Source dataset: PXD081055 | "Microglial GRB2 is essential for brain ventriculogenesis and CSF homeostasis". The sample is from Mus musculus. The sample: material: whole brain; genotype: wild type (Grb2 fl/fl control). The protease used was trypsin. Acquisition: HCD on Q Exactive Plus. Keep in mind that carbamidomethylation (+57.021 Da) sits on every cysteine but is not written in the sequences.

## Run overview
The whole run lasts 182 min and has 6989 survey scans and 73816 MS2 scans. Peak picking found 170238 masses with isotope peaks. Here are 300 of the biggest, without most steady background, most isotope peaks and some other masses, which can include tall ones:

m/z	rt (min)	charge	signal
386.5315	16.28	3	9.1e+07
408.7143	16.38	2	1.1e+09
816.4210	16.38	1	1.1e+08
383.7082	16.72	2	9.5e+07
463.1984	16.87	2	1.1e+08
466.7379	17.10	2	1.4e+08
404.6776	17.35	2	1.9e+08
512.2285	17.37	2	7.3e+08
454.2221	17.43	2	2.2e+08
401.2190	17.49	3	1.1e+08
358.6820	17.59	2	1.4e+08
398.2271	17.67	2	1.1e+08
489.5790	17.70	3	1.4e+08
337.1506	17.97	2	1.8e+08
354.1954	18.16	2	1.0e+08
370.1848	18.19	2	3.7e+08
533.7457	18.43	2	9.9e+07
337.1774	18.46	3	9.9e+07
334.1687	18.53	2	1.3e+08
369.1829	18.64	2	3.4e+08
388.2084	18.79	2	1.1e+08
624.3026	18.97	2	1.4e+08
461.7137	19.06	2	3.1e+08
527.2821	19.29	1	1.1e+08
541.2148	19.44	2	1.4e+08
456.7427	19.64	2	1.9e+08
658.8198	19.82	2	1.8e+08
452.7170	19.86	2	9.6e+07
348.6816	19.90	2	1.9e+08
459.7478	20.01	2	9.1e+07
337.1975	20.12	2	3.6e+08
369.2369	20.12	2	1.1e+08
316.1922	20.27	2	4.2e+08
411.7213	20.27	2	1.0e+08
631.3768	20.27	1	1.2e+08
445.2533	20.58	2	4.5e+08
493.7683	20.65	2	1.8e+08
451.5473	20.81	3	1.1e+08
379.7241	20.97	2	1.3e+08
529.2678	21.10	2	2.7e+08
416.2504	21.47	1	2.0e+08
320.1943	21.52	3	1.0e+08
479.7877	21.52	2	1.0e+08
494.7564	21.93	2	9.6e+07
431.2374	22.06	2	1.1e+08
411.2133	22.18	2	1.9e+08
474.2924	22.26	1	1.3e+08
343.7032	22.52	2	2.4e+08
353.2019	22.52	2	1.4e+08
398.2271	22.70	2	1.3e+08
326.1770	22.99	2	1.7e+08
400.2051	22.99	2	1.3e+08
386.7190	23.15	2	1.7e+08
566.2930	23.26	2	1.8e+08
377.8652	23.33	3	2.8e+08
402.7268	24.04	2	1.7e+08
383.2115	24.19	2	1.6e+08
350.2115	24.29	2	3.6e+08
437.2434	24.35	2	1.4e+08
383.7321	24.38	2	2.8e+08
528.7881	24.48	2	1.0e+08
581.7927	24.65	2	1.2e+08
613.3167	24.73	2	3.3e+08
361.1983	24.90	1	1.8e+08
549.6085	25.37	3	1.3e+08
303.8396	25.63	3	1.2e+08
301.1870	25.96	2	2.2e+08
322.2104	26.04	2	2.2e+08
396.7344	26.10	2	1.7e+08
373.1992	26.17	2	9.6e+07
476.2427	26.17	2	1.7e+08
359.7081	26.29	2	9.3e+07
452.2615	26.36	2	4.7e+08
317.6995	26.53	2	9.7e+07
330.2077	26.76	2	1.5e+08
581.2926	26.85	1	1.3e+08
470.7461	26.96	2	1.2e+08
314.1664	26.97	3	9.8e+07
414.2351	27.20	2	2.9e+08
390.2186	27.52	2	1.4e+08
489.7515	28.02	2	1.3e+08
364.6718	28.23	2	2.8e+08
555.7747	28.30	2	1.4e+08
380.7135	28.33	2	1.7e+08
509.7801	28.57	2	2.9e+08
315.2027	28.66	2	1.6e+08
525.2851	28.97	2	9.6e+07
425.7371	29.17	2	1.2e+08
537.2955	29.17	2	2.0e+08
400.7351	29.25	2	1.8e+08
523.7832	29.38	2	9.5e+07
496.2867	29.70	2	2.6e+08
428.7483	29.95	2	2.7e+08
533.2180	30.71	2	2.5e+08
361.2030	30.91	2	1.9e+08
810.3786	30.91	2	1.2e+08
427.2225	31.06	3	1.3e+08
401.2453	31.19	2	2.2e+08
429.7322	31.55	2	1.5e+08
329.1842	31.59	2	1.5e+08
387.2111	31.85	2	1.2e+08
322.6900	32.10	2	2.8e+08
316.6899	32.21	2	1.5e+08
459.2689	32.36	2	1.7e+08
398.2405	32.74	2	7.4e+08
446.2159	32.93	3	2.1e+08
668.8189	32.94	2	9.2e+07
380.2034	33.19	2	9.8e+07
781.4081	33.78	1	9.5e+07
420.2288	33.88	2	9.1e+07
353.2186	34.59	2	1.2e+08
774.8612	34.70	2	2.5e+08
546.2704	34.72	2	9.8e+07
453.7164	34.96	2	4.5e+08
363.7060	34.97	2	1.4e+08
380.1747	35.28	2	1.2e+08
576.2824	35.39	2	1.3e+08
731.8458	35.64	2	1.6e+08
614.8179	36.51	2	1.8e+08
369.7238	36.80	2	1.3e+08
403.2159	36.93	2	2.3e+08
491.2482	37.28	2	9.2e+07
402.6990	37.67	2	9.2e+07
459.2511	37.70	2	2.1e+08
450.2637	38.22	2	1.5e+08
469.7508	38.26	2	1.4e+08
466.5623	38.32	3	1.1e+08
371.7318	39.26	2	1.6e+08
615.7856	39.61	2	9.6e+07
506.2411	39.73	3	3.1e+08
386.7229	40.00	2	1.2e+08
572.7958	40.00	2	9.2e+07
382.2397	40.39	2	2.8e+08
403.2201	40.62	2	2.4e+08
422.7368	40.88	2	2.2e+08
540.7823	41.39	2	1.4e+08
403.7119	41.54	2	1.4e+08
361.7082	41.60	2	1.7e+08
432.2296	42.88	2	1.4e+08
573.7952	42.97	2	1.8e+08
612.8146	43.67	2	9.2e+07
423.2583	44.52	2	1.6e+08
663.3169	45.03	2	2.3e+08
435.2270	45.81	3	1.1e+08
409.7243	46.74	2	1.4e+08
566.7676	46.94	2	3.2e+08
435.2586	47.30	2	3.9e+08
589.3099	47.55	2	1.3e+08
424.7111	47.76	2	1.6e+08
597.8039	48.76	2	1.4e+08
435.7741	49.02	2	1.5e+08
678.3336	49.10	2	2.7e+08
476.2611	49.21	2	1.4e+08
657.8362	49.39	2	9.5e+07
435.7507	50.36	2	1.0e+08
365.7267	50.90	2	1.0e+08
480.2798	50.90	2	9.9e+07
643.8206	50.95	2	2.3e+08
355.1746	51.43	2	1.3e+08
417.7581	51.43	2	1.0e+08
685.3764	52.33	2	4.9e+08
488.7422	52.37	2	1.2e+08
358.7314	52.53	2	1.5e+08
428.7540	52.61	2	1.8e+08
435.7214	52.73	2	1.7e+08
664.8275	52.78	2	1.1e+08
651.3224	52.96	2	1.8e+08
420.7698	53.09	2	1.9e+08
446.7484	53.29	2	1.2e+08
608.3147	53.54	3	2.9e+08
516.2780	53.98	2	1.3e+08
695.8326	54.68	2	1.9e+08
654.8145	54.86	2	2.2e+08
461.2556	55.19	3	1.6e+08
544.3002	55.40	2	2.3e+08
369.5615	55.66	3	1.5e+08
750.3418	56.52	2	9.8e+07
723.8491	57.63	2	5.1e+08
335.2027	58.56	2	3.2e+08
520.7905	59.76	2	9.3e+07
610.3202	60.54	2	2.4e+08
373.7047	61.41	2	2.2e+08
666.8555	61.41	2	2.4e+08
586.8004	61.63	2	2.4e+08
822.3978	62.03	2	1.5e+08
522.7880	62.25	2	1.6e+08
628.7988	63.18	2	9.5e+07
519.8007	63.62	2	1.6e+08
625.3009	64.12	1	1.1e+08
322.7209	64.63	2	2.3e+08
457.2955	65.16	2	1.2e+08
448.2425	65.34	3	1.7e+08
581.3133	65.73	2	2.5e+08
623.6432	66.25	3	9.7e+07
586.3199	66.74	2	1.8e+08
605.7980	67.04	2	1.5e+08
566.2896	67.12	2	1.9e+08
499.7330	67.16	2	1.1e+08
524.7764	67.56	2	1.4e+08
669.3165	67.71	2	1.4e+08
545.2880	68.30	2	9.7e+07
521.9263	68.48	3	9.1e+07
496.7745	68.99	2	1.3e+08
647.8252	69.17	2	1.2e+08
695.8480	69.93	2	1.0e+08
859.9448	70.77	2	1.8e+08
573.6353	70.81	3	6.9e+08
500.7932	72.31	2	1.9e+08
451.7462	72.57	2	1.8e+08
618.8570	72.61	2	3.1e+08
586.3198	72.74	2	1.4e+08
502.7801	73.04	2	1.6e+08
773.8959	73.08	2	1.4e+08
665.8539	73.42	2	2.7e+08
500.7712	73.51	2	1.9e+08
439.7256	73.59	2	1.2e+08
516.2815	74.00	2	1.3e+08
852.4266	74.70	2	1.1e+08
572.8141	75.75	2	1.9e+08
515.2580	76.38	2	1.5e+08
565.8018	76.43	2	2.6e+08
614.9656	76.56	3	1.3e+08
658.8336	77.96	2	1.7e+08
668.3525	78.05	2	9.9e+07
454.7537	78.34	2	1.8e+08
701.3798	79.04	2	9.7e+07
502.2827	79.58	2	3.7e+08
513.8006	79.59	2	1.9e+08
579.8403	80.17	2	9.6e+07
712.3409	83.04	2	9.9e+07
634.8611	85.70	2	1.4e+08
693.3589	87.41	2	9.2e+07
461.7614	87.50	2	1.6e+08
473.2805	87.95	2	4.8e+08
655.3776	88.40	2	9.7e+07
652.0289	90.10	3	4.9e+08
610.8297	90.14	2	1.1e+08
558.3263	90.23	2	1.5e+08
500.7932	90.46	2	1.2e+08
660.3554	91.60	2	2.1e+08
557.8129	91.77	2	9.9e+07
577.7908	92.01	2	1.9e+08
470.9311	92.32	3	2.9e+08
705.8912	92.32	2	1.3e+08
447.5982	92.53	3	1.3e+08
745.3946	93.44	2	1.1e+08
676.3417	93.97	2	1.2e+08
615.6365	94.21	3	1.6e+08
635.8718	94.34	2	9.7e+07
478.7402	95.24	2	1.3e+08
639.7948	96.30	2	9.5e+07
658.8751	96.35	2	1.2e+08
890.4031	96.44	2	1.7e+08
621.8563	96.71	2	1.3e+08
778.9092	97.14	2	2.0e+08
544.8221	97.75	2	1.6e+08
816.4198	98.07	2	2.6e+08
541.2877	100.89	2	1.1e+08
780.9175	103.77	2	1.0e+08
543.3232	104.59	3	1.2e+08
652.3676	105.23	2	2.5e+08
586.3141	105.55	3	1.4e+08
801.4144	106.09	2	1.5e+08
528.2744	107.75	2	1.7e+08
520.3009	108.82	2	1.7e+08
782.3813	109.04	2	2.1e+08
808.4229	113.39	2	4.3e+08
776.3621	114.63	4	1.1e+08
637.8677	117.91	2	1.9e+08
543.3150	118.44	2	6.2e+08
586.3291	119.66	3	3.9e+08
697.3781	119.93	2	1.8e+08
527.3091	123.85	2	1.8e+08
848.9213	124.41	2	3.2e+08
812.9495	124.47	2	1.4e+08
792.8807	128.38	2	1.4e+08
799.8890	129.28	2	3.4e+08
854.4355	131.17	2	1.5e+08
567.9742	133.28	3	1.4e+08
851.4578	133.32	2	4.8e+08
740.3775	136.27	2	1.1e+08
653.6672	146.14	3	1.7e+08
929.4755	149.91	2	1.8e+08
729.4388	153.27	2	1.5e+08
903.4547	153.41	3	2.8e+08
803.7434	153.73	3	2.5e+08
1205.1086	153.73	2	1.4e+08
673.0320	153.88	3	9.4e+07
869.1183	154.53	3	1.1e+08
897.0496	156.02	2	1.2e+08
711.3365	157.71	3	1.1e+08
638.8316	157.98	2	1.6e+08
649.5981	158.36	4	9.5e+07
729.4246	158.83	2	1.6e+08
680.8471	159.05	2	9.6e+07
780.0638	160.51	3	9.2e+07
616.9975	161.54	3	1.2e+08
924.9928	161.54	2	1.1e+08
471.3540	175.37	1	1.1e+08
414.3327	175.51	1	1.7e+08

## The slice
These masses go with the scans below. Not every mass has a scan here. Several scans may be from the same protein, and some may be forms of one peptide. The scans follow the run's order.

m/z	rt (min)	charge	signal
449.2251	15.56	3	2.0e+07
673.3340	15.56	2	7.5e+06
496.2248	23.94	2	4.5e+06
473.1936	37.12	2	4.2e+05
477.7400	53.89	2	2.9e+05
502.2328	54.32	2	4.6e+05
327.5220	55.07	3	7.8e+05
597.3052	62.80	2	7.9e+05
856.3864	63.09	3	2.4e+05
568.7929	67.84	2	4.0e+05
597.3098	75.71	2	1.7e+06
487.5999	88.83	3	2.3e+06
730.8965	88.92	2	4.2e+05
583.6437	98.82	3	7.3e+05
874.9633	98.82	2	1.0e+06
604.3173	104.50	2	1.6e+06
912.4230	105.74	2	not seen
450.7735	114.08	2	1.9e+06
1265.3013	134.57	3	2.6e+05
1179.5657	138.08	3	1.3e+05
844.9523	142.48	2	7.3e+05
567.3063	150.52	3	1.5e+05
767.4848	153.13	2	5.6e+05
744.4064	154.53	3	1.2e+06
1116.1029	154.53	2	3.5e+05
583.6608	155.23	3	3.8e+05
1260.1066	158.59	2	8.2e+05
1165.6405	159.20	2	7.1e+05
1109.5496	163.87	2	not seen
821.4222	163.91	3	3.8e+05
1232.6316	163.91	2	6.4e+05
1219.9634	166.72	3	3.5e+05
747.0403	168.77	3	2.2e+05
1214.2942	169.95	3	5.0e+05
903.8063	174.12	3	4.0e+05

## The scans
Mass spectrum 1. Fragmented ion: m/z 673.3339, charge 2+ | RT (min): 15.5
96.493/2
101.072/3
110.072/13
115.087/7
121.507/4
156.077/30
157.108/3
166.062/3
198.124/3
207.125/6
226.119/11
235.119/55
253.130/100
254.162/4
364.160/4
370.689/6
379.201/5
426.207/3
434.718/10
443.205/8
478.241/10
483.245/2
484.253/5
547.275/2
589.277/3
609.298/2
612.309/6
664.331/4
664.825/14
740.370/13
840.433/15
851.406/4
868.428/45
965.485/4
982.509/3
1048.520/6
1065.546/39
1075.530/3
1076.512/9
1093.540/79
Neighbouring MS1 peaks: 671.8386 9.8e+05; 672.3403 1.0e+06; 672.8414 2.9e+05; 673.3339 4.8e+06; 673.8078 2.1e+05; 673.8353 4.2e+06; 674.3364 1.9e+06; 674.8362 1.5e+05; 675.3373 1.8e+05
Fragment ions:
156.08,y1 +H
253.13,y2 +P
478.24,y4 +PQ
254.16,b2 +RP
484.25,b4 +TE
612.31,b5 +Q
740.37,b6 +Q
370.69,b6++
868.43,b7 +Q
434.72,b7++
965.49,b8 +P
483.25,b8++
1093.54,b9 +Q
547.28,b9++
235.12,y2-H2O
364.16,y3-NH3
589.28,y5-NH3
851.41,b7-NH3
426.21,b7-NH3++
1075.53,b9-H2O
1076.51,b9-NH3
840.43,a7
1065.55,a9
664.33,precursor-H2O++
664.83,precursor-NH3++
198.12,internal-QP-CO
226.12,internal-QP
101.07,imm. Q
110.07,imm. H
Likeliest peptide: RPTEQQQPQPH
Posterior probability: 0.99
Competing matches: nothing close

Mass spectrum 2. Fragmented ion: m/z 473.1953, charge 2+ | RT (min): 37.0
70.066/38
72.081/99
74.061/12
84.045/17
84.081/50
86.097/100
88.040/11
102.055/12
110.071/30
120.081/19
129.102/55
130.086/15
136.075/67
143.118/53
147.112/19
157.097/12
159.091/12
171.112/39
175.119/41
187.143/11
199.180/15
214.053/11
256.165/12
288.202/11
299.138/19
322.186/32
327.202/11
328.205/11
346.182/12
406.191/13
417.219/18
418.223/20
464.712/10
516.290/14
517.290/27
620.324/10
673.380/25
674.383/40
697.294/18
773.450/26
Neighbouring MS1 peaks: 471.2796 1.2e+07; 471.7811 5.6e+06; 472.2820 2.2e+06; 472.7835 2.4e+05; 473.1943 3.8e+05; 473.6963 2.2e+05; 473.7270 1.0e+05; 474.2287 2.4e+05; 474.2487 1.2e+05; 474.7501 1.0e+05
Fragment ions:
175.12,y1 +R
322.19,y2 +F
697.29,y5 +MED
74.06,a1
84.05,imm. E-H2O
88.04,imm. D
102.06,imm. E
120.08,imm. F
Likeliest peptide: TM(ox)MEDFR
Posterior probability: 0.70
Competing matches: TMM(ox)EDFR (0.15)

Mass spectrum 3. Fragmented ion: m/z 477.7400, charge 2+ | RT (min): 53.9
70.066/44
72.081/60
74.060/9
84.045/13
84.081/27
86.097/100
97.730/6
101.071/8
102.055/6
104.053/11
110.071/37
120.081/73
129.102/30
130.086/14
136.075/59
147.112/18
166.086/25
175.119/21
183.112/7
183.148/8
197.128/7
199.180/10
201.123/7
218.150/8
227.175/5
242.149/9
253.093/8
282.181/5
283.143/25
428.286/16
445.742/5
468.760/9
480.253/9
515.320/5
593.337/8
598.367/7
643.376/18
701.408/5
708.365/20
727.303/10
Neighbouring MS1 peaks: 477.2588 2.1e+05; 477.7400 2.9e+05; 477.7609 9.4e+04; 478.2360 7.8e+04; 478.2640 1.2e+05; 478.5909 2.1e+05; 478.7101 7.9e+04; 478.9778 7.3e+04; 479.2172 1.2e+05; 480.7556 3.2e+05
Fragment ions:
175.12,y1 +R
480.25,y4 +AFS
593.34,y5 +L
708.37,y6 +D
183.11,b2-CH4SO
445.74,precursor-CH4SO++
72.08,imm. V
86.10,imm. L/I
104.05,imm. M
120.08,imm. F
Likeliest peptide: VM(ox)DLAFSR
Posterior probability: 0.99
Competing matches: nothing close

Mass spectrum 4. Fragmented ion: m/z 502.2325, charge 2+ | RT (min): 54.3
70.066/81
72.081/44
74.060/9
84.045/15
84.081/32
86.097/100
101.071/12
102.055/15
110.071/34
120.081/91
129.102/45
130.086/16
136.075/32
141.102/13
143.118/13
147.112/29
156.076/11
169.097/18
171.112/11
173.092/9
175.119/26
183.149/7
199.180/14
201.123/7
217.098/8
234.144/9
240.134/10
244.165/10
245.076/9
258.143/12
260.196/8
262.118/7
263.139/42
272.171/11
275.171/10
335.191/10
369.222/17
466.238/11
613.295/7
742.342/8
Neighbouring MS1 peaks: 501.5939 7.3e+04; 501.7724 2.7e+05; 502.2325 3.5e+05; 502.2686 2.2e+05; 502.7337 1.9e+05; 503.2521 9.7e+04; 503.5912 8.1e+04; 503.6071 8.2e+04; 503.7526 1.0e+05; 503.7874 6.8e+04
Fragment ions:
147.11,y1 +K
234.14,y2 +S
335.19,y3 +T
613.30,y5 +FM
742.34,y6 +E
262.12,b2 +FN
129.10,y1-H2O
130.09,y1-NH3
74.06,imm. T
84.05,imm. E-H2O
84.08,imm. K-NH3
102.06,imm. E
120.08,imm. F
Likeliest peptide: FNEFMTSK
Posterior probability: 0.95
Competing matches: nothing close

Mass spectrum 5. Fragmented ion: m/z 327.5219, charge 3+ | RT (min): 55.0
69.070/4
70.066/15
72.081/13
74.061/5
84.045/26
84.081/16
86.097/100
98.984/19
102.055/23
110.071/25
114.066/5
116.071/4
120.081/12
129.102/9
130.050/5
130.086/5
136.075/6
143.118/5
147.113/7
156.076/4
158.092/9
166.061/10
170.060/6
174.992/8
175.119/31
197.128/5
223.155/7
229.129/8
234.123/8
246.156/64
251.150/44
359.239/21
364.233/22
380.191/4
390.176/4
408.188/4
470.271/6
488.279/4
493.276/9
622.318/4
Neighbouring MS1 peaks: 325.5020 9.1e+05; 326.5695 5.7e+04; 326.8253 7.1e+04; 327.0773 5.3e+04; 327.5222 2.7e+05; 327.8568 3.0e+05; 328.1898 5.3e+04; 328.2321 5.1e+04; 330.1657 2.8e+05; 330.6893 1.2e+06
Fragment ions:
175.12,y1 +R
246.16,y2 +A
359.24,y3 +L
488.28,y4 +E
251.15,b2 +IH
364.23,b3 +L
493.28,b4 +E
622.32,b5 +E
158.09,y1-NH3
229.13,y2-NH3
470.27,y4-H2O
223.16,a2
380.19,internal-HLE
84.05,imm. E-H2O
86.10,imm. L/I
102.06,imm. E
110.07,imm. H
Likeliest peptide: IHLEELAR
Posterior probability: 0.99
Competing matches: nothing close

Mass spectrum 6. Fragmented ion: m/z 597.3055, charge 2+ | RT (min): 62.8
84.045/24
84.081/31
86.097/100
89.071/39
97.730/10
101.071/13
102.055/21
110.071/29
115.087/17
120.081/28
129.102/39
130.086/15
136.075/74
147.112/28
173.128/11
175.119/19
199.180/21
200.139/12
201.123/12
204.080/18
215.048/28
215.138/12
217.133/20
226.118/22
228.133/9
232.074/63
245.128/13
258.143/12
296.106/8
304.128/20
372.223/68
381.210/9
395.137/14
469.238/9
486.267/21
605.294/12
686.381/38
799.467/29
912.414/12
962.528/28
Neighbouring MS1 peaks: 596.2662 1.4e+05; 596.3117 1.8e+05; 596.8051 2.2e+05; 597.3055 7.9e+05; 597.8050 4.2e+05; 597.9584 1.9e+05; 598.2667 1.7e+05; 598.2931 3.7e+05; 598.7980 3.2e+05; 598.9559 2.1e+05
Fragment ions:
147.11,y1 +K
372.22,y3 +PQ
486.27,y4 +N
686.38,y6 +SI
799.47,y7 +L
962.53,y8 +Y
232.07,b2 +AC
395.14,b3 +Y
129.10,y1-H2O
130.09,y1-NH3
258.14,y2-NH3
469.24,y4-NH3
204.08,a2
173.13,internal-LS-CO
200.14,internal-IN-CO
201.12,internal-LS
226.12,internal-PQ
228.13,internal-IN
84.05,imm. Q-NH3
84.08,imm. K-NH3
86.10,imm. L/I
101.07,imm. Q
136.08,imm. Y
Likeliest peptide: ACYLSINPQK
Posterior probability: 0.99
Competing matches: nothing close

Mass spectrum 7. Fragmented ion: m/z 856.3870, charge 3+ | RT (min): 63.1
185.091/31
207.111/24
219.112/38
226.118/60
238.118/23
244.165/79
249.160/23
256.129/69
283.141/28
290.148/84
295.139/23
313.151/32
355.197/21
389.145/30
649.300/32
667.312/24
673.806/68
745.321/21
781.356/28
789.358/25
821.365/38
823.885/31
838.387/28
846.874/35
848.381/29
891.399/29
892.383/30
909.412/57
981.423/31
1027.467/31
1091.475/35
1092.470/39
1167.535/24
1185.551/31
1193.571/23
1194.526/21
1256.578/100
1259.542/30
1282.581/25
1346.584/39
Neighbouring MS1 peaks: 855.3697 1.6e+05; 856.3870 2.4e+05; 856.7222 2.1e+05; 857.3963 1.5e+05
Fragment ions:
244.17,y2 +PK
848.38,y7
1091.48,y9 +NE
1346.58,y12 +PSA
673.81,y12++
781.36,y14++ +QS
1092.47,y19++
226.12,b3 +AGP
283.14,b4 +G
909.41,b9
355.20,y3-NH3
1185.55,y11-CH4SO
821.37,y15-NH3++
745.32,b8-NH3
891.40,b9-H2O
892.38,b9-NH3
185.09,internal-SP
238.12,internal-PGT-H2O
256.13,internal-PGT
295.14,internal-PQS-H2O
313.15,internal-PQS
Likeliest peptide: AGPGTTYNFPQSPSANEM(ox)TNNQPK
Posterior probability: 0.90
Competing matches: nothing close

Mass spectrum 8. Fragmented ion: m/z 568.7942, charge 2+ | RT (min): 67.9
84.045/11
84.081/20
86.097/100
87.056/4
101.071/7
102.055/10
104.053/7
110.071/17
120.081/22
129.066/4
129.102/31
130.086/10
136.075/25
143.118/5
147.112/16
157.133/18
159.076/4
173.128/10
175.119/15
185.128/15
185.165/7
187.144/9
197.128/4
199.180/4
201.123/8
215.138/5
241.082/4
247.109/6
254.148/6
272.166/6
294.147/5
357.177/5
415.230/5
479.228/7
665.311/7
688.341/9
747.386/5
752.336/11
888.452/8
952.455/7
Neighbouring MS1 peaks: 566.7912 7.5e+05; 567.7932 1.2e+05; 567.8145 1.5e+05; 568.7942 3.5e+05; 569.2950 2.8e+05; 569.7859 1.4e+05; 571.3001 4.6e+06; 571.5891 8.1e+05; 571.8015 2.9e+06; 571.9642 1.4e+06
Fragment ions:
147.11,y1 +K
294.15,y2 +M(ox)
479.23,y4 +GQ
665.31,y5 +W
752.34,y6 +S
952.46,y8 +SL
185.13,b2 +IA
129.10,y1-H2O
130.09,y1-NH3
415.23,y4-CH4SO
688.34,y6-CH4SO
888.45,y8-CH4SO
254.15,b3-H2O
157.13,a2
159.08,internal-AS
173.13,internal-SL-CO
201.12,internal-SL
84.05,imm. Q-NH3
84.08,imm. K-NH3
86.10,imm. L/I
101.07,imm. Q
104.05,imm. M
Likeliest peptide: IASLSWGQM(ox)K
Posterior probability: 0.99
Competing matches: nothing close

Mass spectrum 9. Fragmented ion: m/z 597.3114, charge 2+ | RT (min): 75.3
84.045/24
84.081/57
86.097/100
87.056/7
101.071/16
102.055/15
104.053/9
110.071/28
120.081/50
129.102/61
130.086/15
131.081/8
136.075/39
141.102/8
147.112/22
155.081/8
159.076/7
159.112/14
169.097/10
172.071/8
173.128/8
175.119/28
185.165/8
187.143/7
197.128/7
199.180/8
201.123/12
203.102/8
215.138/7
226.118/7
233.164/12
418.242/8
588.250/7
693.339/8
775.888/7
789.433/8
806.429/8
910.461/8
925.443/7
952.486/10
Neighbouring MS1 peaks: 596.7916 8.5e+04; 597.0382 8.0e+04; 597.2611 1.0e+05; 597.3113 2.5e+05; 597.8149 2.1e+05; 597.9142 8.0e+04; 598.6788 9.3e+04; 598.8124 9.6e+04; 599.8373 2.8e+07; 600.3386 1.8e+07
Fragment ions:
175.12,y1 +R
910.46,y8
169.10,b2-H2O
159.11,a2
84.05,imm. E-H2O
86.10,imm. L/I
102.06,imm. E
120.08,imm. F
Likeliest peptide: SVPGTTLESFR
Posterior probability: 0.60
Competing matches: something unlisted (0.40)

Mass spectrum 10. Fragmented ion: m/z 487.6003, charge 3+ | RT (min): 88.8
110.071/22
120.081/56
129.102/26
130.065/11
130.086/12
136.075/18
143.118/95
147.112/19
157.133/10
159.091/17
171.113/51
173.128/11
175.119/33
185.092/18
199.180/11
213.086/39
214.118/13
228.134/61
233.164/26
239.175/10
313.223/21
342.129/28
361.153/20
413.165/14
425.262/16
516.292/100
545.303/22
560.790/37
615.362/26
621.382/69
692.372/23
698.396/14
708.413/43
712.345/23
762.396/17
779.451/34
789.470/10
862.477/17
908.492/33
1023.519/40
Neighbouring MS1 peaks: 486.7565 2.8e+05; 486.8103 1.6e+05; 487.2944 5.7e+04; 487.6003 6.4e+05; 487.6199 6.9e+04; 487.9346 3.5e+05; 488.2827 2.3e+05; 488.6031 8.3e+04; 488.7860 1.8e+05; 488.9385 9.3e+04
Fragment ions:
175.12,y1 +R
425.26,y3 +HL
621.38,y5 +PV
708.41,y6 +S
779.45,y7 +A
908.49,y8 +E
1023.52,y9 +D
560.79,y10++ +P
171.11,b2 +GL
228.13,b3 +G
143.12,a2
185.09,internal-SP
213.09,internal-PD
342.13,internal-PDE
413.17,internal-PDEA
110.07,imm. H
Likeliest peptide: GLGLPDEASPVHLR
Posterior probability: 0.99
Competing matches: nothing close

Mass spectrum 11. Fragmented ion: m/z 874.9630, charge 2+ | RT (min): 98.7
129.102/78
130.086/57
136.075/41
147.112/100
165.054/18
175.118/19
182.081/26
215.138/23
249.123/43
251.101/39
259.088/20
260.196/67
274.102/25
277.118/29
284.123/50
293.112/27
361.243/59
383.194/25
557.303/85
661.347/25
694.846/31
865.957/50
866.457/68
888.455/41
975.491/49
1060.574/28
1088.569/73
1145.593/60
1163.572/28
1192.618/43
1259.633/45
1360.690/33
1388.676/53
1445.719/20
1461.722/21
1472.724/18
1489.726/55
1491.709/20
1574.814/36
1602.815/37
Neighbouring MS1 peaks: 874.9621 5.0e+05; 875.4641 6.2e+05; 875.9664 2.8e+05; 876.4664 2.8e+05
Fragment ions:
147.11,y1 +K
260.20,y2 +L
361.24,y3 +T
661.35,y6 +GNE
1192.62,y11
557.30,b5
888.46,b8 +PSF
975.49,b9 +S
1088.57,b10 +L
1145.59,b11 +G
1259.63,b12 +N
1388.68,b13 +E
694.85,b13++
1489.73,b14 +T
1602.82,b15 +L
129.10,y1-H2O
130.09,y1-NH3
284.12,b3-H2O
383.19,b4-H2O
1060.57,a10
1360.69,a13
1461.72,a14
1574.81,a15
865.96,precursor-H2O++
215.14,internal-TL
866.46,precursor-H2O++ iso1
Likeliest peptide: (ac)-ASTVRPSFSLGNETLK
Posterior probability: 0.99
Competing matches: nothing close

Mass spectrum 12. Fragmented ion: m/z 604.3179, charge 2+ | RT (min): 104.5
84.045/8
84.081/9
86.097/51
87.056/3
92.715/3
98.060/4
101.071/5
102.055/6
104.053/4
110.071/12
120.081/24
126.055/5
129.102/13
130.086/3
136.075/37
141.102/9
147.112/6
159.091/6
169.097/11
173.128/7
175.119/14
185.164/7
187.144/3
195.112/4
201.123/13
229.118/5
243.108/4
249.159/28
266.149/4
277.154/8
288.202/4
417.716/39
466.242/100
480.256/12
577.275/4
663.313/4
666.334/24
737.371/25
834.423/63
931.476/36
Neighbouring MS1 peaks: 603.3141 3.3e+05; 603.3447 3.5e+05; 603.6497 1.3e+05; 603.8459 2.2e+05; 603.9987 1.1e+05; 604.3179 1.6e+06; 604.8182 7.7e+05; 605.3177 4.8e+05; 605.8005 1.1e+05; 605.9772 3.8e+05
Fragment ions:
175.12,y1 +R
480.26,y4 +GTF
666.33,y5 +W
737.37,y6 +A
834.42,y7 +P
417.72,y7++
931.48,y8 +P
466.24,y8++
277.15,b2 +LY
249.16,a2
141.10,internal-PA-CO
169.10,internal-PA
195.11,internal-PP
266.15,internal-PPA
86.10,imm. L/I
120.08,imm. F
136.08,imm. Y
159.09,imm. W
Likeliest peptide: LYPPAWGTFR
Posterior probability: 0.99
Competing matches: nothing close

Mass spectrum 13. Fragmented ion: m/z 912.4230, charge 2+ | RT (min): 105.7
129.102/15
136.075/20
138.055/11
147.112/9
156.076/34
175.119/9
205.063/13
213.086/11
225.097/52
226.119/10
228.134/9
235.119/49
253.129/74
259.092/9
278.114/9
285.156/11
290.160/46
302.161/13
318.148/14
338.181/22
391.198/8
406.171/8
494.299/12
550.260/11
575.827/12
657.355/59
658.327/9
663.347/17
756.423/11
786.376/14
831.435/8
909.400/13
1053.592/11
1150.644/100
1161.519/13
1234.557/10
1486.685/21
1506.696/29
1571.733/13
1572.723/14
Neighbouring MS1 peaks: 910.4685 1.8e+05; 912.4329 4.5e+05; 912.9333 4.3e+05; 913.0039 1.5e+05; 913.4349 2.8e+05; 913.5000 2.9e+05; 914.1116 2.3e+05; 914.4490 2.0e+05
Fragment ions:
175.12,y1 +R
831.44,y7
1506.70,y12
205.06,b2 +M(ox)G
318.15,b3 +L
1234.56,b10
136.08,imm. Y
Likeliest peptide: M(ox)GLPDNYWQLSDVNR
Posterior probability: 0.90
Competing matches: nothing close

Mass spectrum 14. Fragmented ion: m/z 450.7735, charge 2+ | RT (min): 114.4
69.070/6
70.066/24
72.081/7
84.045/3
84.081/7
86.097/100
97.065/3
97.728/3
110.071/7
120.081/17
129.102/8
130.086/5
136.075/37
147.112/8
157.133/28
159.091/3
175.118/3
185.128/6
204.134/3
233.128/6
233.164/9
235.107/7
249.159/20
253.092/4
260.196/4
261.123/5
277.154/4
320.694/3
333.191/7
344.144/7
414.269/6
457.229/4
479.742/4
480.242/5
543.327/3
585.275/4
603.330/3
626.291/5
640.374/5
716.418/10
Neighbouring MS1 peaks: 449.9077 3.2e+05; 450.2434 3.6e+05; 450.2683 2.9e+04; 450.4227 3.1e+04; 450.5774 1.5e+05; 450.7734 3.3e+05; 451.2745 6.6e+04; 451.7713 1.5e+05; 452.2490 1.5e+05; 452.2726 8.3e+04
Fragment ions:
147.11,y1 +K
260.20,y2 +L
603.33,y5 +DDL
716.42,y6 +L
185.13,b2 +AI
129.10,y1-H2O
130.09,y1-NH3
157.13,a2
344.14,internal-LDD
457.23,internal-ILDD
84.08,imm. K-NH3
86.10,imm. L/I
Likeliest peptide: AILDDLLK
Posterior probability: 0.98
Competing matches: nothing close

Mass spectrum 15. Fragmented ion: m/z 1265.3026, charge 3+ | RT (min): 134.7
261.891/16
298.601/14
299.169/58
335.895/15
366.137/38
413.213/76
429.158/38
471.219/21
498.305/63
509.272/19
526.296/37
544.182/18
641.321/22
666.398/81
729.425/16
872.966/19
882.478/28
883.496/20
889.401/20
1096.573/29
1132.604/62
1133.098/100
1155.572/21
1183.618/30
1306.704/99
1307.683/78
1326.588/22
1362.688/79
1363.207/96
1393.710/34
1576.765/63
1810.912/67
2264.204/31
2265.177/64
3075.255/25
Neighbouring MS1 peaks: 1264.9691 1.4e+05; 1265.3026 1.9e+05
Fragment ions: -
Likeliest peptide: no reliable match

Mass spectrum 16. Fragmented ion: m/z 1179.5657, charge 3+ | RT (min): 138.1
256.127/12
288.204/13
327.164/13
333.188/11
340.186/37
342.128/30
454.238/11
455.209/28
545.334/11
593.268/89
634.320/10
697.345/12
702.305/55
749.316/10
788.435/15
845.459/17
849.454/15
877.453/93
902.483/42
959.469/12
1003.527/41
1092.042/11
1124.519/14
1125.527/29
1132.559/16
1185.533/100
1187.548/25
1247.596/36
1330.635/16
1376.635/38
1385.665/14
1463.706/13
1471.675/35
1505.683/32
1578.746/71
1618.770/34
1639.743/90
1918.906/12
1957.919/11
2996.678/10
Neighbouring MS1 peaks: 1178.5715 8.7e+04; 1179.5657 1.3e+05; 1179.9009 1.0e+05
Fragment ions:
288.20,y2 +LR
545.33,y5 +SAV
788.44,y7 +GW
845.46,y8 +G
902.48,y9 +G
1003.53,y10 +T
1132.56,y11 +E
1247.60,y12 +D
1376.64,y13 +E
1505.68,y14 +E
1618.77,y15 +L
1957.92,y18 +PLE
454.24,b4
877.45,b9
1463.71,b15
1578.75,b16 +D
959.47,b19++ +PLE
849.45,a9
256.13,internal-PGT
327.16,internal-PGTA
340.19,internal-PLE
455.21,internal-DPLE
Likeliest peptide: ERPAPPGTAPPSYAADPLELEEDETGGGWSAVLR via the M+1 peak
Posterior probability: 0.90
Competing matches: nothing close

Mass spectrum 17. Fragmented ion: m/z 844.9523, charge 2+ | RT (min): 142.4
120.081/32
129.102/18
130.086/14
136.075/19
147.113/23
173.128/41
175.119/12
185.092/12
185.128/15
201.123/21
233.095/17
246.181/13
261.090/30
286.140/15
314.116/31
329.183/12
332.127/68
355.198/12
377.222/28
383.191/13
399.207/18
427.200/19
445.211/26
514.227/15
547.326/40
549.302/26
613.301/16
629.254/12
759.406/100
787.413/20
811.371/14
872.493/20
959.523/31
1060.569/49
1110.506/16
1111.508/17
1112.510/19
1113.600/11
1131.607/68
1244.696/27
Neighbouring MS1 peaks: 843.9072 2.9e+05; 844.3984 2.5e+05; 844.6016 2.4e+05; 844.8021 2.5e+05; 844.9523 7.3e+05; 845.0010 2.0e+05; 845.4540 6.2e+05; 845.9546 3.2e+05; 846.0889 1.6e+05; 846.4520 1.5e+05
Fragment ions:
147.11,y1 +K
246.18,y2 +V
377.22,y3 +M
547.33,y5 +GI
759.41,y7 +PD
872.49,y8 +L
959.52,y9 +S
1060.57,y10 +T
1131.61,y11 +A
1244.70,y12 +L
261.09,b2 +EM
332.13,b3 +A
445.21,b4 +L
129.10,y1-H2O
130.09,y1-NH3
1113.60,y11-H2O
314.12,b3-H2O
427.20,b4-H2O
233.10,a2
173.13,internal-SL-CO
185.13,internal-AL
201.12,internal-SL
286.14,internal-DGI
383.19,internal-LPDG
613.30,internal-PDGIMV
Likeliest peptide: EMALLATSLPDGIMVK
Posterior probability: 0.99
Competing matches: nothing close

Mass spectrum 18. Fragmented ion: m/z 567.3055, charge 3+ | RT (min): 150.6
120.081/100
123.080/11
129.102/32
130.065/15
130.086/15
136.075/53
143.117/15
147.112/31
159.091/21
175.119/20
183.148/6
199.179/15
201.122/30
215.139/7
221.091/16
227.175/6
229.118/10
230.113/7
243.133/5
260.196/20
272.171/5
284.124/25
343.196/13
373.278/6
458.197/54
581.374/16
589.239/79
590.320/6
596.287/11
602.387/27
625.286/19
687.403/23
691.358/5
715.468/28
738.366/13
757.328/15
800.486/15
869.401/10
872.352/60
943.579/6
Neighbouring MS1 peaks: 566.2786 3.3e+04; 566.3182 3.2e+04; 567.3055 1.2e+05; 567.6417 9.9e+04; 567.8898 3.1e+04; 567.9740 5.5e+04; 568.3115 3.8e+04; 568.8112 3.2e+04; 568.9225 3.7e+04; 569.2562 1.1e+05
Fragment ions:
147.11,y1 +K
260.20,y2 +L
373.28,y3 +I
602.39,y5 +TQ
715.47,y6 +L
943.58,y8 +DI
458.20,b4
589.24,b5 +M
757.33,b7 +PA
872.35,b8 +D
129.10,y1-H2O
130.09,y1-NH3
221.09,b4-NH3++
199.18,internal-IL-CO
201.12,internal-DI-CO
215.14,internal-LT
227.18,internal-IL
229.12,internal-DI
230.11,internal-TQ
284.12,internal-PAD
343.20,internal-LTQ
Likeliest peptide: RGEDMPADILTQILK
Posterior probability: 0.99
Competing matches: nothing close

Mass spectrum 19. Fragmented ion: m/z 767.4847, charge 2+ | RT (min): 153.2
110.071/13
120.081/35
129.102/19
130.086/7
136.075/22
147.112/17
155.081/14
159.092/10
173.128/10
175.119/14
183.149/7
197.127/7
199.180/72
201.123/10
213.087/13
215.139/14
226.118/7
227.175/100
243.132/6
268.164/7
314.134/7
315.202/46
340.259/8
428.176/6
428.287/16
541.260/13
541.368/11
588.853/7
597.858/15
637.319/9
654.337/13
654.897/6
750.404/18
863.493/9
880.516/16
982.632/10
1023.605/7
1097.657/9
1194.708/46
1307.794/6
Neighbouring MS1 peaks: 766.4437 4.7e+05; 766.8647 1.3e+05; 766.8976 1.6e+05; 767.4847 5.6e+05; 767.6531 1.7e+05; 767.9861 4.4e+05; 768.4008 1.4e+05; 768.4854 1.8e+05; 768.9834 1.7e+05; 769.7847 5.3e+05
Fragment ions:
147.11,y1 +K
315.20,y3 +PA
428.29,y4 +L
541.37,y5 +L
982.63,y9
1097.66,y10 +D
1194.71,y11 +P
597.86,y11++
1307.79,y12 +L
227.18,b2 +IL
340.26,b3 +L
880.52,b8
129.10,y1-H2O
130.09,y1-NH3
201.12,y2-NH3
588.85,y11-H2O++
750.40,b7-NH3
863.49,b8-NH3
199.18,a2
213.09,internal-PD
314.13,internal-PDT
428.18,internal-PDTN
541.26,internal-PDTNL
Likeliest peptide: ILLPDTNLLLLPAK
Posterior probability: 0.99
Competing matches: nothing close

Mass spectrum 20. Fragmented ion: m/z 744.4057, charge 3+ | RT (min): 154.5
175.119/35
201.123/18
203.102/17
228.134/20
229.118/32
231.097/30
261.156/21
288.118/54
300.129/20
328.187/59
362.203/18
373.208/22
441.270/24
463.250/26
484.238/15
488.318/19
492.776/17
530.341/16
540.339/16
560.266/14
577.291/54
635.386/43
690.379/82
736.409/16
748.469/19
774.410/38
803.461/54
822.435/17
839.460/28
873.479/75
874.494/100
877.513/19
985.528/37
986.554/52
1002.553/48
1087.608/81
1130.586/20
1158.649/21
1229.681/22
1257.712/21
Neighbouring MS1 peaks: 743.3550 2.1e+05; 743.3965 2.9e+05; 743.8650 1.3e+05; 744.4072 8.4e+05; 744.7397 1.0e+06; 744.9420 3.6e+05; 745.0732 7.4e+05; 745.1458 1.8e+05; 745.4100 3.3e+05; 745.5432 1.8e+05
Fragment ions:
261.16,y2 +NK
362.20,y3 +T
463.25,y4 +T
577.29,y5 +N
690.38,y6 +L
803.46,y7 +I
874.49,y8 +A
1002.55,y9 +Q
1158.65,y11 +GV
1229.68,y12 +A
229.12,b2 +LD
328.19,b3 +V
441.27,b4 +L
540.34,b5 +V
839.46,b8 +NNA
1130.59,b11 +YAG
560.27,y5-NH3
985.53,y9-NH3
492.78,y9-H2O++
822.44,b8-NH3
201.12,a2
203.10,internal-TT
228.13,internal-VQ
300.13,internal-NNA
Likeliest peptide: LDVLVNNAYAGVQAILNTTNK
Posterior probability: 0.99
Competing matches: nothing close

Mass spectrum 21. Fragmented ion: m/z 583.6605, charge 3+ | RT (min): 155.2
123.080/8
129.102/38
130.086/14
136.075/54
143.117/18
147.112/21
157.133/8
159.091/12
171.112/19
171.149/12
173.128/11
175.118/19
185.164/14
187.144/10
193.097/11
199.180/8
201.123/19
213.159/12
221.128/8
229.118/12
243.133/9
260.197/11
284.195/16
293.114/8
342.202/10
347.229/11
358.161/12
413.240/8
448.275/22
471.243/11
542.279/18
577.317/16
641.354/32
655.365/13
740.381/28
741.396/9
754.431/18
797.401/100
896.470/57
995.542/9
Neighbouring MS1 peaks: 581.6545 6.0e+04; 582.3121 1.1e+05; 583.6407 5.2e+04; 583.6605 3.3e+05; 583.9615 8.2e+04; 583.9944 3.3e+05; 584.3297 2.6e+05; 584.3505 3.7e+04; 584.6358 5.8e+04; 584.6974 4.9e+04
Fragment ions:
147.11,y1 +K
260.20,y2 +L
347.23,y3 +S
448.28,y4 +T
577.32,y5 +E
740.38,y6 +Y
797.40,y7 +G
896.47,y8 +V
995.54,y9 +V
171.11,b2 +VA
284.20,b3 +I
641.35,b6 +VEE
754.43,b7 +L
129.10,y1-H2O
130.09,y1-NH3
143.12,a2
173.13,internal-SL-CO
185.16,internal-IV-CO
201.12,internal-SL
213.16,internal-IV
229.12,internal-VE
243.13,internal-EL
293.11,internal-YE
342.20,internal-IVE
358.16,internal-VEE
413.24,internal-AIVE
471.24,internal-IVEE
136.08,imm. Y
Likeliest peptide: VAIVEELVVGYETSLK
Posterior probability: 0.99
Competing matches: nothing close

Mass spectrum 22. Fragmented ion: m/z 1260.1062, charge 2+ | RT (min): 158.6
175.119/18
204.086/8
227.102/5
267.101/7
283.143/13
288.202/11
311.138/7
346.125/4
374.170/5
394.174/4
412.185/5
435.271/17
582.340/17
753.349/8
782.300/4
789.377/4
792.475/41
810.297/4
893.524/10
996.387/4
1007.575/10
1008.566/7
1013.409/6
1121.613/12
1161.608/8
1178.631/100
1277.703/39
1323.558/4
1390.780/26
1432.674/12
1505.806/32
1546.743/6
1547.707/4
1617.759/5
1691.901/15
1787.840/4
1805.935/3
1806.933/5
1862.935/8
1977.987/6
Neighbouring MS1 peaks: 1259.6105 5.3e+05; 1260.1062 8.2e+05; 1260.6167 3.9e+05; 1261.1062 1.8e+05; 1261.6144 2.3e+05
Fragment ions:
175.12,y1 +R
288.20,y2 +I
435.27,y3 +F
582.34,y4 +F
792.48,y6 +PI
893.52,y7 +T
1007.58,y8 +N
1121.61,y9 +N
1178.63,y10 +G
1277.70,y11 +V
1390.78,y12 +L
1505.81,y13 +D
1691.90,y14 +W
1805.94,y15 +N
1862.94,y16 +G
1977.99,y17 +D
311.14,b2 +FY
412.19,b3 +T
1013.41,b8
1161.61,y10-NH3
394.17,b3-H2O
810.30,b7-NH3
996.39,b8-NH3
1323.56,b11-NH3
283.14,a2
346.13,internal-TED
1806.93,y15 iso1
Likeliest peptide: FYTEDGNWDLVGNNTPIFFIR via the M+1 peak
Posterior probability: 0.90
Competing matches: nothing close

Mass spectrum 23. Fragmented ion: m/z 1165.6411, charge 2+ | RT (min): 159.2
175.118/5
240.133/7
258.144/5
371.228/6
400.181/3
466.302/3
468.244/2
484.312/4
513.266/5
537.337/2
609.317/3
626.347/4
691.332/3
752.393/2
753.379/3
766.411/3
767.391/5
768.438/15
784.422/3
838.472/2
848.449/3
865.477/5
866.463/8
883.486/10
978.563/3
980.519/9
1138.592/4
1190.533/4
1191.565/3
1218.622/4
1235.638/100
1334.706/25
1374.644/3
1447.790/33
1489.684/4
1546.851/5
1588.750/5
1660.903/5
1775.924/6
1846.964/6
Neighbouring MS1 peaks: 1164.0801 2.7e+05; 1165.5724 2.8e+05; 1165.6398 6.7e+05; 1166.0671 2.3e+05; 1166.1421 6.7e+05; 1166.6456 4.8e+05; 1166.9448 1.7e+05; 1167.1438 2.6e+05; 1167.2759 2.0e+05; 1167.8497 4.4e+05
Fragment ions:
175.12,y1 +R
768.44,y6
980.52,y8 +PD
1138.59,y10 +GT
1235.64,y11 +P
1334.71,y12 +V
1546.85,y14 +VI
1660.90,y15 +N
1775.92,y16 +D
1846.96,y17 +A
258.14,b3 +GTV
371.23,b4 +L
484.31,b5 +L
784.42,b8 +ADN
883.49,b9 +V
1218.62,y11-NH3
609.32,y11-H2O++
240.13,b3-H2O
466.30,b5-H2O
537.34,b6-H2O
766.41,b8-H2O
767.39,b8-NH3
865.48,b9-H2O
866.46,b9-NH3
978.56,b10-H2O
400.18,internal-ADNV
Likeliest peptide: GTVLLADNVIVPGTPDFLAYVR
Posterior probability: 0.99
Competing matches: nothing close

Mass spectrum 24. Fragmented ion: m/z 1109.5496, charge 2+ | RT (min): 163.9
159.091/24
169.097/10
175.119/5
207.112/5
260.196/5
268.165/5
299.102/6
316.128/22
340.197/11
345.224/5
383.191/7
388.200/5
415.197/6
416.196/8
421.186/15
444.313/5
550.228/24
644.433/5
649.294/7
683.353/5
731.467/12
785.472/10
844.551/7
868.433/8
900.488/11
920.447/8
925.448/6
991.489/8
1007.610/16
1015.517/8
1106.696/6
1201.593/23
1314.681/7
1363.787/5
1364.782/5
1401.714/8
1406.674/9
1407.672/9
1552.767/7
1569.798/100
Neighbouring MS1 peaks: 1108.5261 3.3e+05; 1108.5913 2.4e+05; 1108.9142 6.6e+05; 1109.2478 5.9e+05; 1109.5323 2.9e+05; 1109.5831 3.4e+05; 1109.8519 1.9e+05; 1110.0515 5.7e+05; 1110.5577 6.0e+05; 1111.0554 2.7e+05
Fragment ions:
175.12,y1 +R
345.22,y3 +GL
900.49,y8
1015.52,y9 +D
1201.59,y10 +W
1314.68,y11 +I
1401.71,y12 +S
1569.80,y14 +PA
421.19,b3 +SFW
550.23,b4 +E
649.29,b5 +V
1552.77,y14-NH3
207.11,a2
169.10,internal-PA
268.17,internal-VPA
316.13,internal-WE
415.20,internal-WEV
159.09,imm. W
Likeliest peptide: SFWEVPASIWDDINNVGLR
Posterior probability: 0.99
Competing matches: nothing close

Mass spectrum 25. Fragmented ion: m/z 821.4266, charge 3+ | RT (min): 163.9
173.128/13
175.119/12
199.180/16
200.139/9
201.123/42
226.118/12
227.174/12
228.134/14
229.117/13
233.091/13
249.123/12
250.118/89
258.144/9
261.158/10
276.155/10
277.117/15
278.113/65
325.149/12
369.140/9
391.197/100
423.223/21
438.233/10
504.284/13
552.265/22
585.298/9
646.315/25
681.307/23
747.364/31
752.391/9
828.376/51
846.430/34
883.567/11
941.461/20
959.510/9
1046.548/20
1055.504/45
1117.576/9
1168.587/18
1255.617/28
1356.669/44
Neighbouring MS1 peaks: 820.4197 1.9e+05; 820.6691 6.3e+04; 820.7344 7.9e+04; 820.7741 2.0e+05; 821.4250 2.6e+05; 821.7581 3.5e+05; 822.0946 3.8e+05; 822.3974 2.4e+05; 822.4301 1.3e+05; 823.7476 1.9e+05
Fragment ions:
276.16,y2 +EK
423.22,y3 +F
552.27,y4 +E
681.31,y5 +E
828.38,y6 +F
941.46,y7 +L
1055.50,y8 +N
1168.59,y9 +L
1255.62,y10 +S
1356.67,y11 +T
278.11,b2 +NY
391.20,b3 +I
504.28,b4 +I
752.39,b6 +FT
258.14,y2-H2O
250.12,a2
173.13,internal-SI-CO
199.18,internal-II-CO
200.14,internal-LN-CO
201.12,internal-SI
227.17,internal-II
228.13,internal-LN
249.12,internal-FT
261.16,internal-IF
277.12,internal-FE
Likeliest peptide: NYIIFTGPSITSLNLFEEFEK
Posterior probability: 0.90
Competing matches: nothing close

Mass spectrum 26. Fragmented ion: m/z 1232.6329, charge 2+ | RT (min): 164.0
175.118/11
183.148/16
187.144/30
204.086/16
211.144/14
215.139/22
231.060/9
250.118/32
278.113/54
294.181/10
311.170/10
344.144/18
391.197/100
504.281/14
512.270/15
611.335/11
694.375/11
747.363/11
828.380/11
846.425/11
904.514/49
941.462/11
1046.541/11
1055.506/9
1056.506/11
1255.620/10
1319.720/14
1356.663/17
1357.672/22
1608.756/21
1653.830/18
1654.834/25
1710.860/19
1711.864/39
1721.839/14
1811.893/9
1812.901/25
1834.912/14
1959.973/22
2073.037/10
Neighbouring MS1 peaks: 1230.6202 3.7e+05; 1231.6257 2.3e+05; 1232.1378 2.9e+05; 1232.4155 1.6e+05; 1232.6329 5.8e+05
Fragment ions:
828.38,y6
941.46,y7 +L
1055.51,y8 +N
1255.62,y10 +SL
1356.66,y11 +T
1653.83,y14 +PSI
1710.86,y15 +G
1811.89,y16 +T
278.11,b2 +NY
391.20,b3 +I
504.28,b4 +I
250.12,a2
1056.51,y8 iso1
1357.67,y11 iso1
1654.83,y14 iso1
1711.86,y15 iso1
1812.90,y16 iso1
Likeliest peptide: NYIIFTGPSITSLNLFEEFEK via the M+2 peak
Posterior probability: 0.98
Competing matches: nothing close

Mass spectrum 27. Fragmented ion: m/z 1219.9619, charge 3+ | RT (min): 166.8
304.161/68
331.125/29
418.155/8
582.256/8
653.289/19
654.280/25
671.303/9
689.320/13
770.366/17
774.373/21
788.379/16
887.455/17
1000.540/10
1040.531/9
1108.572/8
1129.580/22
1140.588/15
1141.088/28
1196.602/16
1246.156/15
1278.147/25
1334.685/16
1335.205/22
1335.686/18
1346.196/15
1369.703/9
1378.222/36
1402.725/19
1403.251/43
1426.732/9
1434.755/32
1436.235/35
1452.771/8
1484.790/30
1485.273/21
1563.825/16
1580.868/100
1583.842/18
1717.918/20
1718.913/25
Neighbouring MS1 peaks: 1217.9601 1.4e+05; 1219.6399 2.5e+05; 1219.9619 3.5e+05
Fragment ions:
304.16,y2 +ER
774.37,y6
887.46,y7 +L
1000.54,y8 +L
1129.58,y9 +E
1580.87,y13
1717.92,y14 +H
1040.53,y17++ +NTM(ox)
1140.59,y19++ +SI
1278.15,y21++ +FQ
1334.69,y22++ +L
1378.22,y23++ +S
1434.76,y24++ +L
689.32,b7
788.38,b8 +V
1563.83,y13-NH3
1246.16,y21-CH4SO++
1369.70,y23-NH3++
671.30,b7-H2O
770.37,b8-H2O
331.13,internal-TND
418.16,internal-TNDS
1141.09,y19++ iso1
1718.91,y14 iso1
Likeliest peptide: SITNDSAVLSLFQSINTM(ox)HPQLLELLNQLDER via the M+2 peak
Posterior probability: 0.90
Competing matches: nothing close

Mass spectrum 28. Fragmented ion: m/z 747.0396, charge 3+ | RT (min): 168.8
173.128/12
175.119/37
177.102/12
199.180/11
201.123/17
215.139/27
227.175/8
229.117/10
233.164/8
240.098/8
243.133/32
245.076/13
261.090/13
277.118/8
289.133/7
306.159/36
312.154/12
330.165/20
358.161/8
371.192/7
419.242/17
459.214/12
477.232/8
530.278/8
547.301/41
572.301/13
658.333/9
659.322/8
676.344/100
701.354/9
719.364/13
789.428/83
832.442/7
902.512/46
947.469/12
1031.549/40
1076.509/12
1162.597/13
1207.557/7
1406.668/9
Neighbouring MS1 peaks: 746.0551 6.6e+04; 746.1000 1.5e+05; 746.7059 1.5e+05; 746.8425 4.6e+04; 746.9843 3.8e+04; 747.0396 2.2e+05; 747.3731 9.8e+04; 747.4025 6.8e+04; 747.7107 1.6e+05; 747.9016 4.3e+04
Fragment ions:
175.12,y1 +R
306.16,y2 +M
419.24,y3 +L
547.30,y4 +Q
676.34,y5 +E
789.43,y6 +L
902.51,y7 +L
1031.55,y8 +E
1162.60,y9 +M
1406.67,y11 +DE
243.13,b2 +IE
330.17,b3 +S
719.36,b6 +LEF
832.44,b7 +L
947.47,b8 +D
1076.51,b9 +E
1207.56,b10 +M
289.13,y2-NH3
530.28,y4-NH3
658.33,y5-H2O
659.32,y5-NH3
312.15,b3-H2O
701.35,b6-H2O
215.14,a2
173.13,internal-SL-CO
199.18,internal-LL-CO
201.12,internal-SL
227.18,internal-LL
229.12,internal-LD
245.08,internal-DE
261.09,internal-EM
277.12,internal-EF
358.16,internal-LDE
371.19,internal-LEQ
477.23,internal-SLEF
Likeliest peptide: IESLEFLDEMELLEQLMR via the M+1 peak
Posterior probability: 0.99
Competing matches: nothing close

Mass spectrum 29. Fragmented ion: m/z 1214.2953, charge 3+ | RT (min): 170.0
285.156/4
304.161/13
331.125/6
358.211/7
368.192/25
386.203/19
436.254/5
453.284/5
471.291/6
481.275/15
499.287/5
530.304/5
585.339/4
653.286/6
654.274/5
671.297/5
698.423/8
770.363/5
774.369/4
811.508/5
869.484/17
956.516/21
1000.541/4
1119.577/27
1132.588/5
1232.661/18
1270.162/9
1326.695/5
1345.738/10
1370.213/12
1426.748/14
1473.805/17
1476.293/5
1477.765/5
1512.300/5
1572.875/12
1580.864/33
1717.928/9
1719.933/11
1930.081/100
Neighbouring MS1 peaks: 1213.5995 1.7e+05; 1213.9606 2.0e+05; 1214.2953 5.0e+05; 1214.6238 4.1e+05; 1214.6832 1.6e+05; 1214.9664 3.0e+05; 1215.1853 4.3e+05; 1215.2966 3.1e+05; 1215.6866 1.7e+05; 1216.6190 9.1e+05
Fragment ions:
304.16,y2 +ER
774.37,y6
1000.54,y8 +LL
1580.86,y13
1717.93,y14 +H
1132.59,y19++
1270.16,y21++ +FQ
1326.70,y22++ +L
1370.21,y23++ +S
1426.75,y24++ +L
1476.29,y25++ +V
671.30,b7-H2O
770.36,b8-H2O
331.13,internal-TND
Likeliest peptide: SITNDSAVLSLFQSINTMHPQLLELLNQLDER via the M+1 peak
Posterior probability: 0.90
Competing matches: nothing close

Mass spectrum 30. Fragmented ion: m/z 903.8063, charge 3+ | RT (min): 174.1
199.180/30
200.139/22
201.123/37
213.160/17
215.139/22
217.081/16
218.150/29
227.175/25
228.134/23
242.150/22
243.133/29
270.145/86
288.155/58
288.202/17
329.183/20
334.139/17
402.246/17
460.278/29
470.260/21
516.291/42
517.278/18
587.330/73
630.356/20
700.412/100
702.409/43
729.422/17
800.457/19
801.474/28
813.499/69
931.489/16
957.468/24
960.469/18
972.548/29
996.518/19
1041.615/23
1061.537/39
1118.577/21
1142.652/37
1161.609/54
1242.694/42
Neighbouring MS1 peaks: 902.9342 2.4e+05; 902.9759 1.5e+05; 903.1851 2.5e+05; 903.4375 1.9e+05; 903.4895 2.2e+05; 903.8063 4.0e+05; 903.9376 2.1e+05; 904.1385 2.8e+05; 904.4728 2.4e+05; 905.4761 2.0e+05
Fragment ions:
218.15,y2 +AK
460.28,y4 +LE
702.41,y6 +EI
801.47,y7 +V
1242.69,y11
931.49,y16++
1061.54,y18++ +ME
1161.61,y20++ +SL
288.16,b3 +SSL
587.33,b6 +VSL
200.14,y2-H2O
201.12,y2-NH3
329.18,y3-H2O
270.15,b3-H2O
199.18,internal-IL-CO
213.16,internal-LV
215.14,internal-EI-CO
227.18,internal-IL
242.15,internal-QL
243.13,internal-EI
470.26,internal-EQLV
Likeliest peptide: SSLVSLMETFNEKAEQLVEILEAK via the M+1 peak
Posterior probability: 0.90
Competing matches: nothing close

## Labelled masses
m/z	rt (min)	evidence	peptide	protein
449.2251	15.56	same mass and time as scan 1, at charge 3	RPTEQQQPQPH	Lasp1
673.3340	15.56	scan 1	RPTEQQQPQPH	Lasp1
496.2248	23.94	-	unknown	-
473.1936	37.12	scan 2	TM(ox)MEDFR (site uncertain)	Eif3b
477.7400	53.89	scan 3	VM(ox)DLAFSR	Cyp46a1
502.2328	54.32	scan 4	FNEFMTSK	Fnbp1
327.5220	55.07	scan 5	IHLEELAR	Pepd
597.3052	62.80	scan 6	ACYLSINPQK	Actr1a (or a close relative)
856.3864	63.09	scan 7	AGPGTTYNFPQSPSANEM(ox)TNNQPK	Maged1
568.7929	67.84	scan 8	IASLSWGQM(ox)K	Aamdc
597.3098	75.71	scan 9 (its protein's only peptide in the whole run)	SVPGTTLESFR (uncertain)	Arhgef28, if the peptide is right (rests on one peptide)
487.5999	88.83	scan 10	GLGLPDEASPVHLR	Plppr3
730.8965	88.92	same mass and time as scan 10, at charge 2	GLGLPDEASPVHLR	Plppr3
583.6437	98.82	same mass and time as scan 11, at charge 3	(ac)-ASTVRPSFSLGNETLK	Pepd
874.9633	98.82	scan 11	(ac)-ASTVRPSFSLGNETLK	Pepd
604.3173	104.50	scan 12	LYPPAWGTFR	Cyp46a1
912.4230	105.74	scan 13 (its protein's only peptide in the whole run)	M(ox)GLPDNYWQLSDVNR	Mtmr7 (rests on one peptide)
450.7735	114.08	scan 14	AILDDLLK	Acsl1
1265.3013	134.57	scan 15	unknown	-
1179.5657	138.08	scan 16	ERPAPPGTAPPSYAADPLELEEDETGGGWSAVLR via the M+1 peak	Pgbd5
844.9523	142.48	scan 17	EMALLATSLPDGIMVK	Ube2o
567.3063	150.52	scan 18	RGEDMPADILTQILK	Cyp46a1
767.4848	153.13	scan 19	ILLPDTNLLLLPAK	Sacs
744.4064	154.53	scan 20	LDVLVNNAYAGVQAILNTTNK	Dhrs1
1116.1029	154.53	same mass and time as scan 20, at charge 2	LDVLVNNAYAGVQAILNTTNK	Dhrs1
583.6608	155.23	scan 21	VAIVEELVVGYETSLK	Naa15
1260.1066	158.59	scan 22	FYTEDGNWDLVGNNTPIFFIR via the M+1 peak	-
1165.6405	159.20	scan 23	GTVLLADNVIVPGTPDFLAYVR	Comt
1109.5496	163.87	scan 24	SFWEVPASIWDDINNVGLR	Dhrs1
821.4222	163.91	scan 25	NYIIFTGPSITSLNLFEEFEK	Pgbd5
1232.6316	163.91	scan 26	NYIIFTGPSITSLNLFEEFEK via the M+2 peak	Pgbd5
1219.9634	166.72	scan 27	SITNDSAVLSLFQSINTM(ox)HPQLLELLNQLDER via the M+2 peak	Hgs
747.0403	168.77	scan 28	IESLEFLDEMELLEQLMR via the M+1 peak	Lcmt1
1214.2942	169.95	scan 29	SITNDSAVLSLFQSINTMHPQLLELLNQLDER via the M+1 peak	Hgs
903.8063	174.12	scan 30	SSLVSLMETFNEKAEQLVEILEAK via the M+1 peak	Cyp46a1

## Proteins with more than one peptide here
- Scans 3, 12, 18 and 30: 4 peptides of Cholesterol 24-hydroxylase (Cyp46a1, Q9WVK8). These scans cover residues 140-171, 267-281 and 363-372 of its 500 residues.
- Scans 5 and 11: 2 peptides of Xaa-Pro dipeptidase (Pepd, Q11136). These scans cover residues 2-17 and 336-343 of its 493 residues.
- Scans 16, 25 and 26: 2 peptides of PiggyBac transposable element-derived protein 5 (Pgbd5, D3YZI9). These scans cover residues 65-98 and 336-356 of its 523 residues.
- Scans 20 and 24: 2 peptides of Dehydrogenase/reductase SDR family member 1 (Dhrs1, Q99L04). These scans cover residues 86-125 of its 313 residues.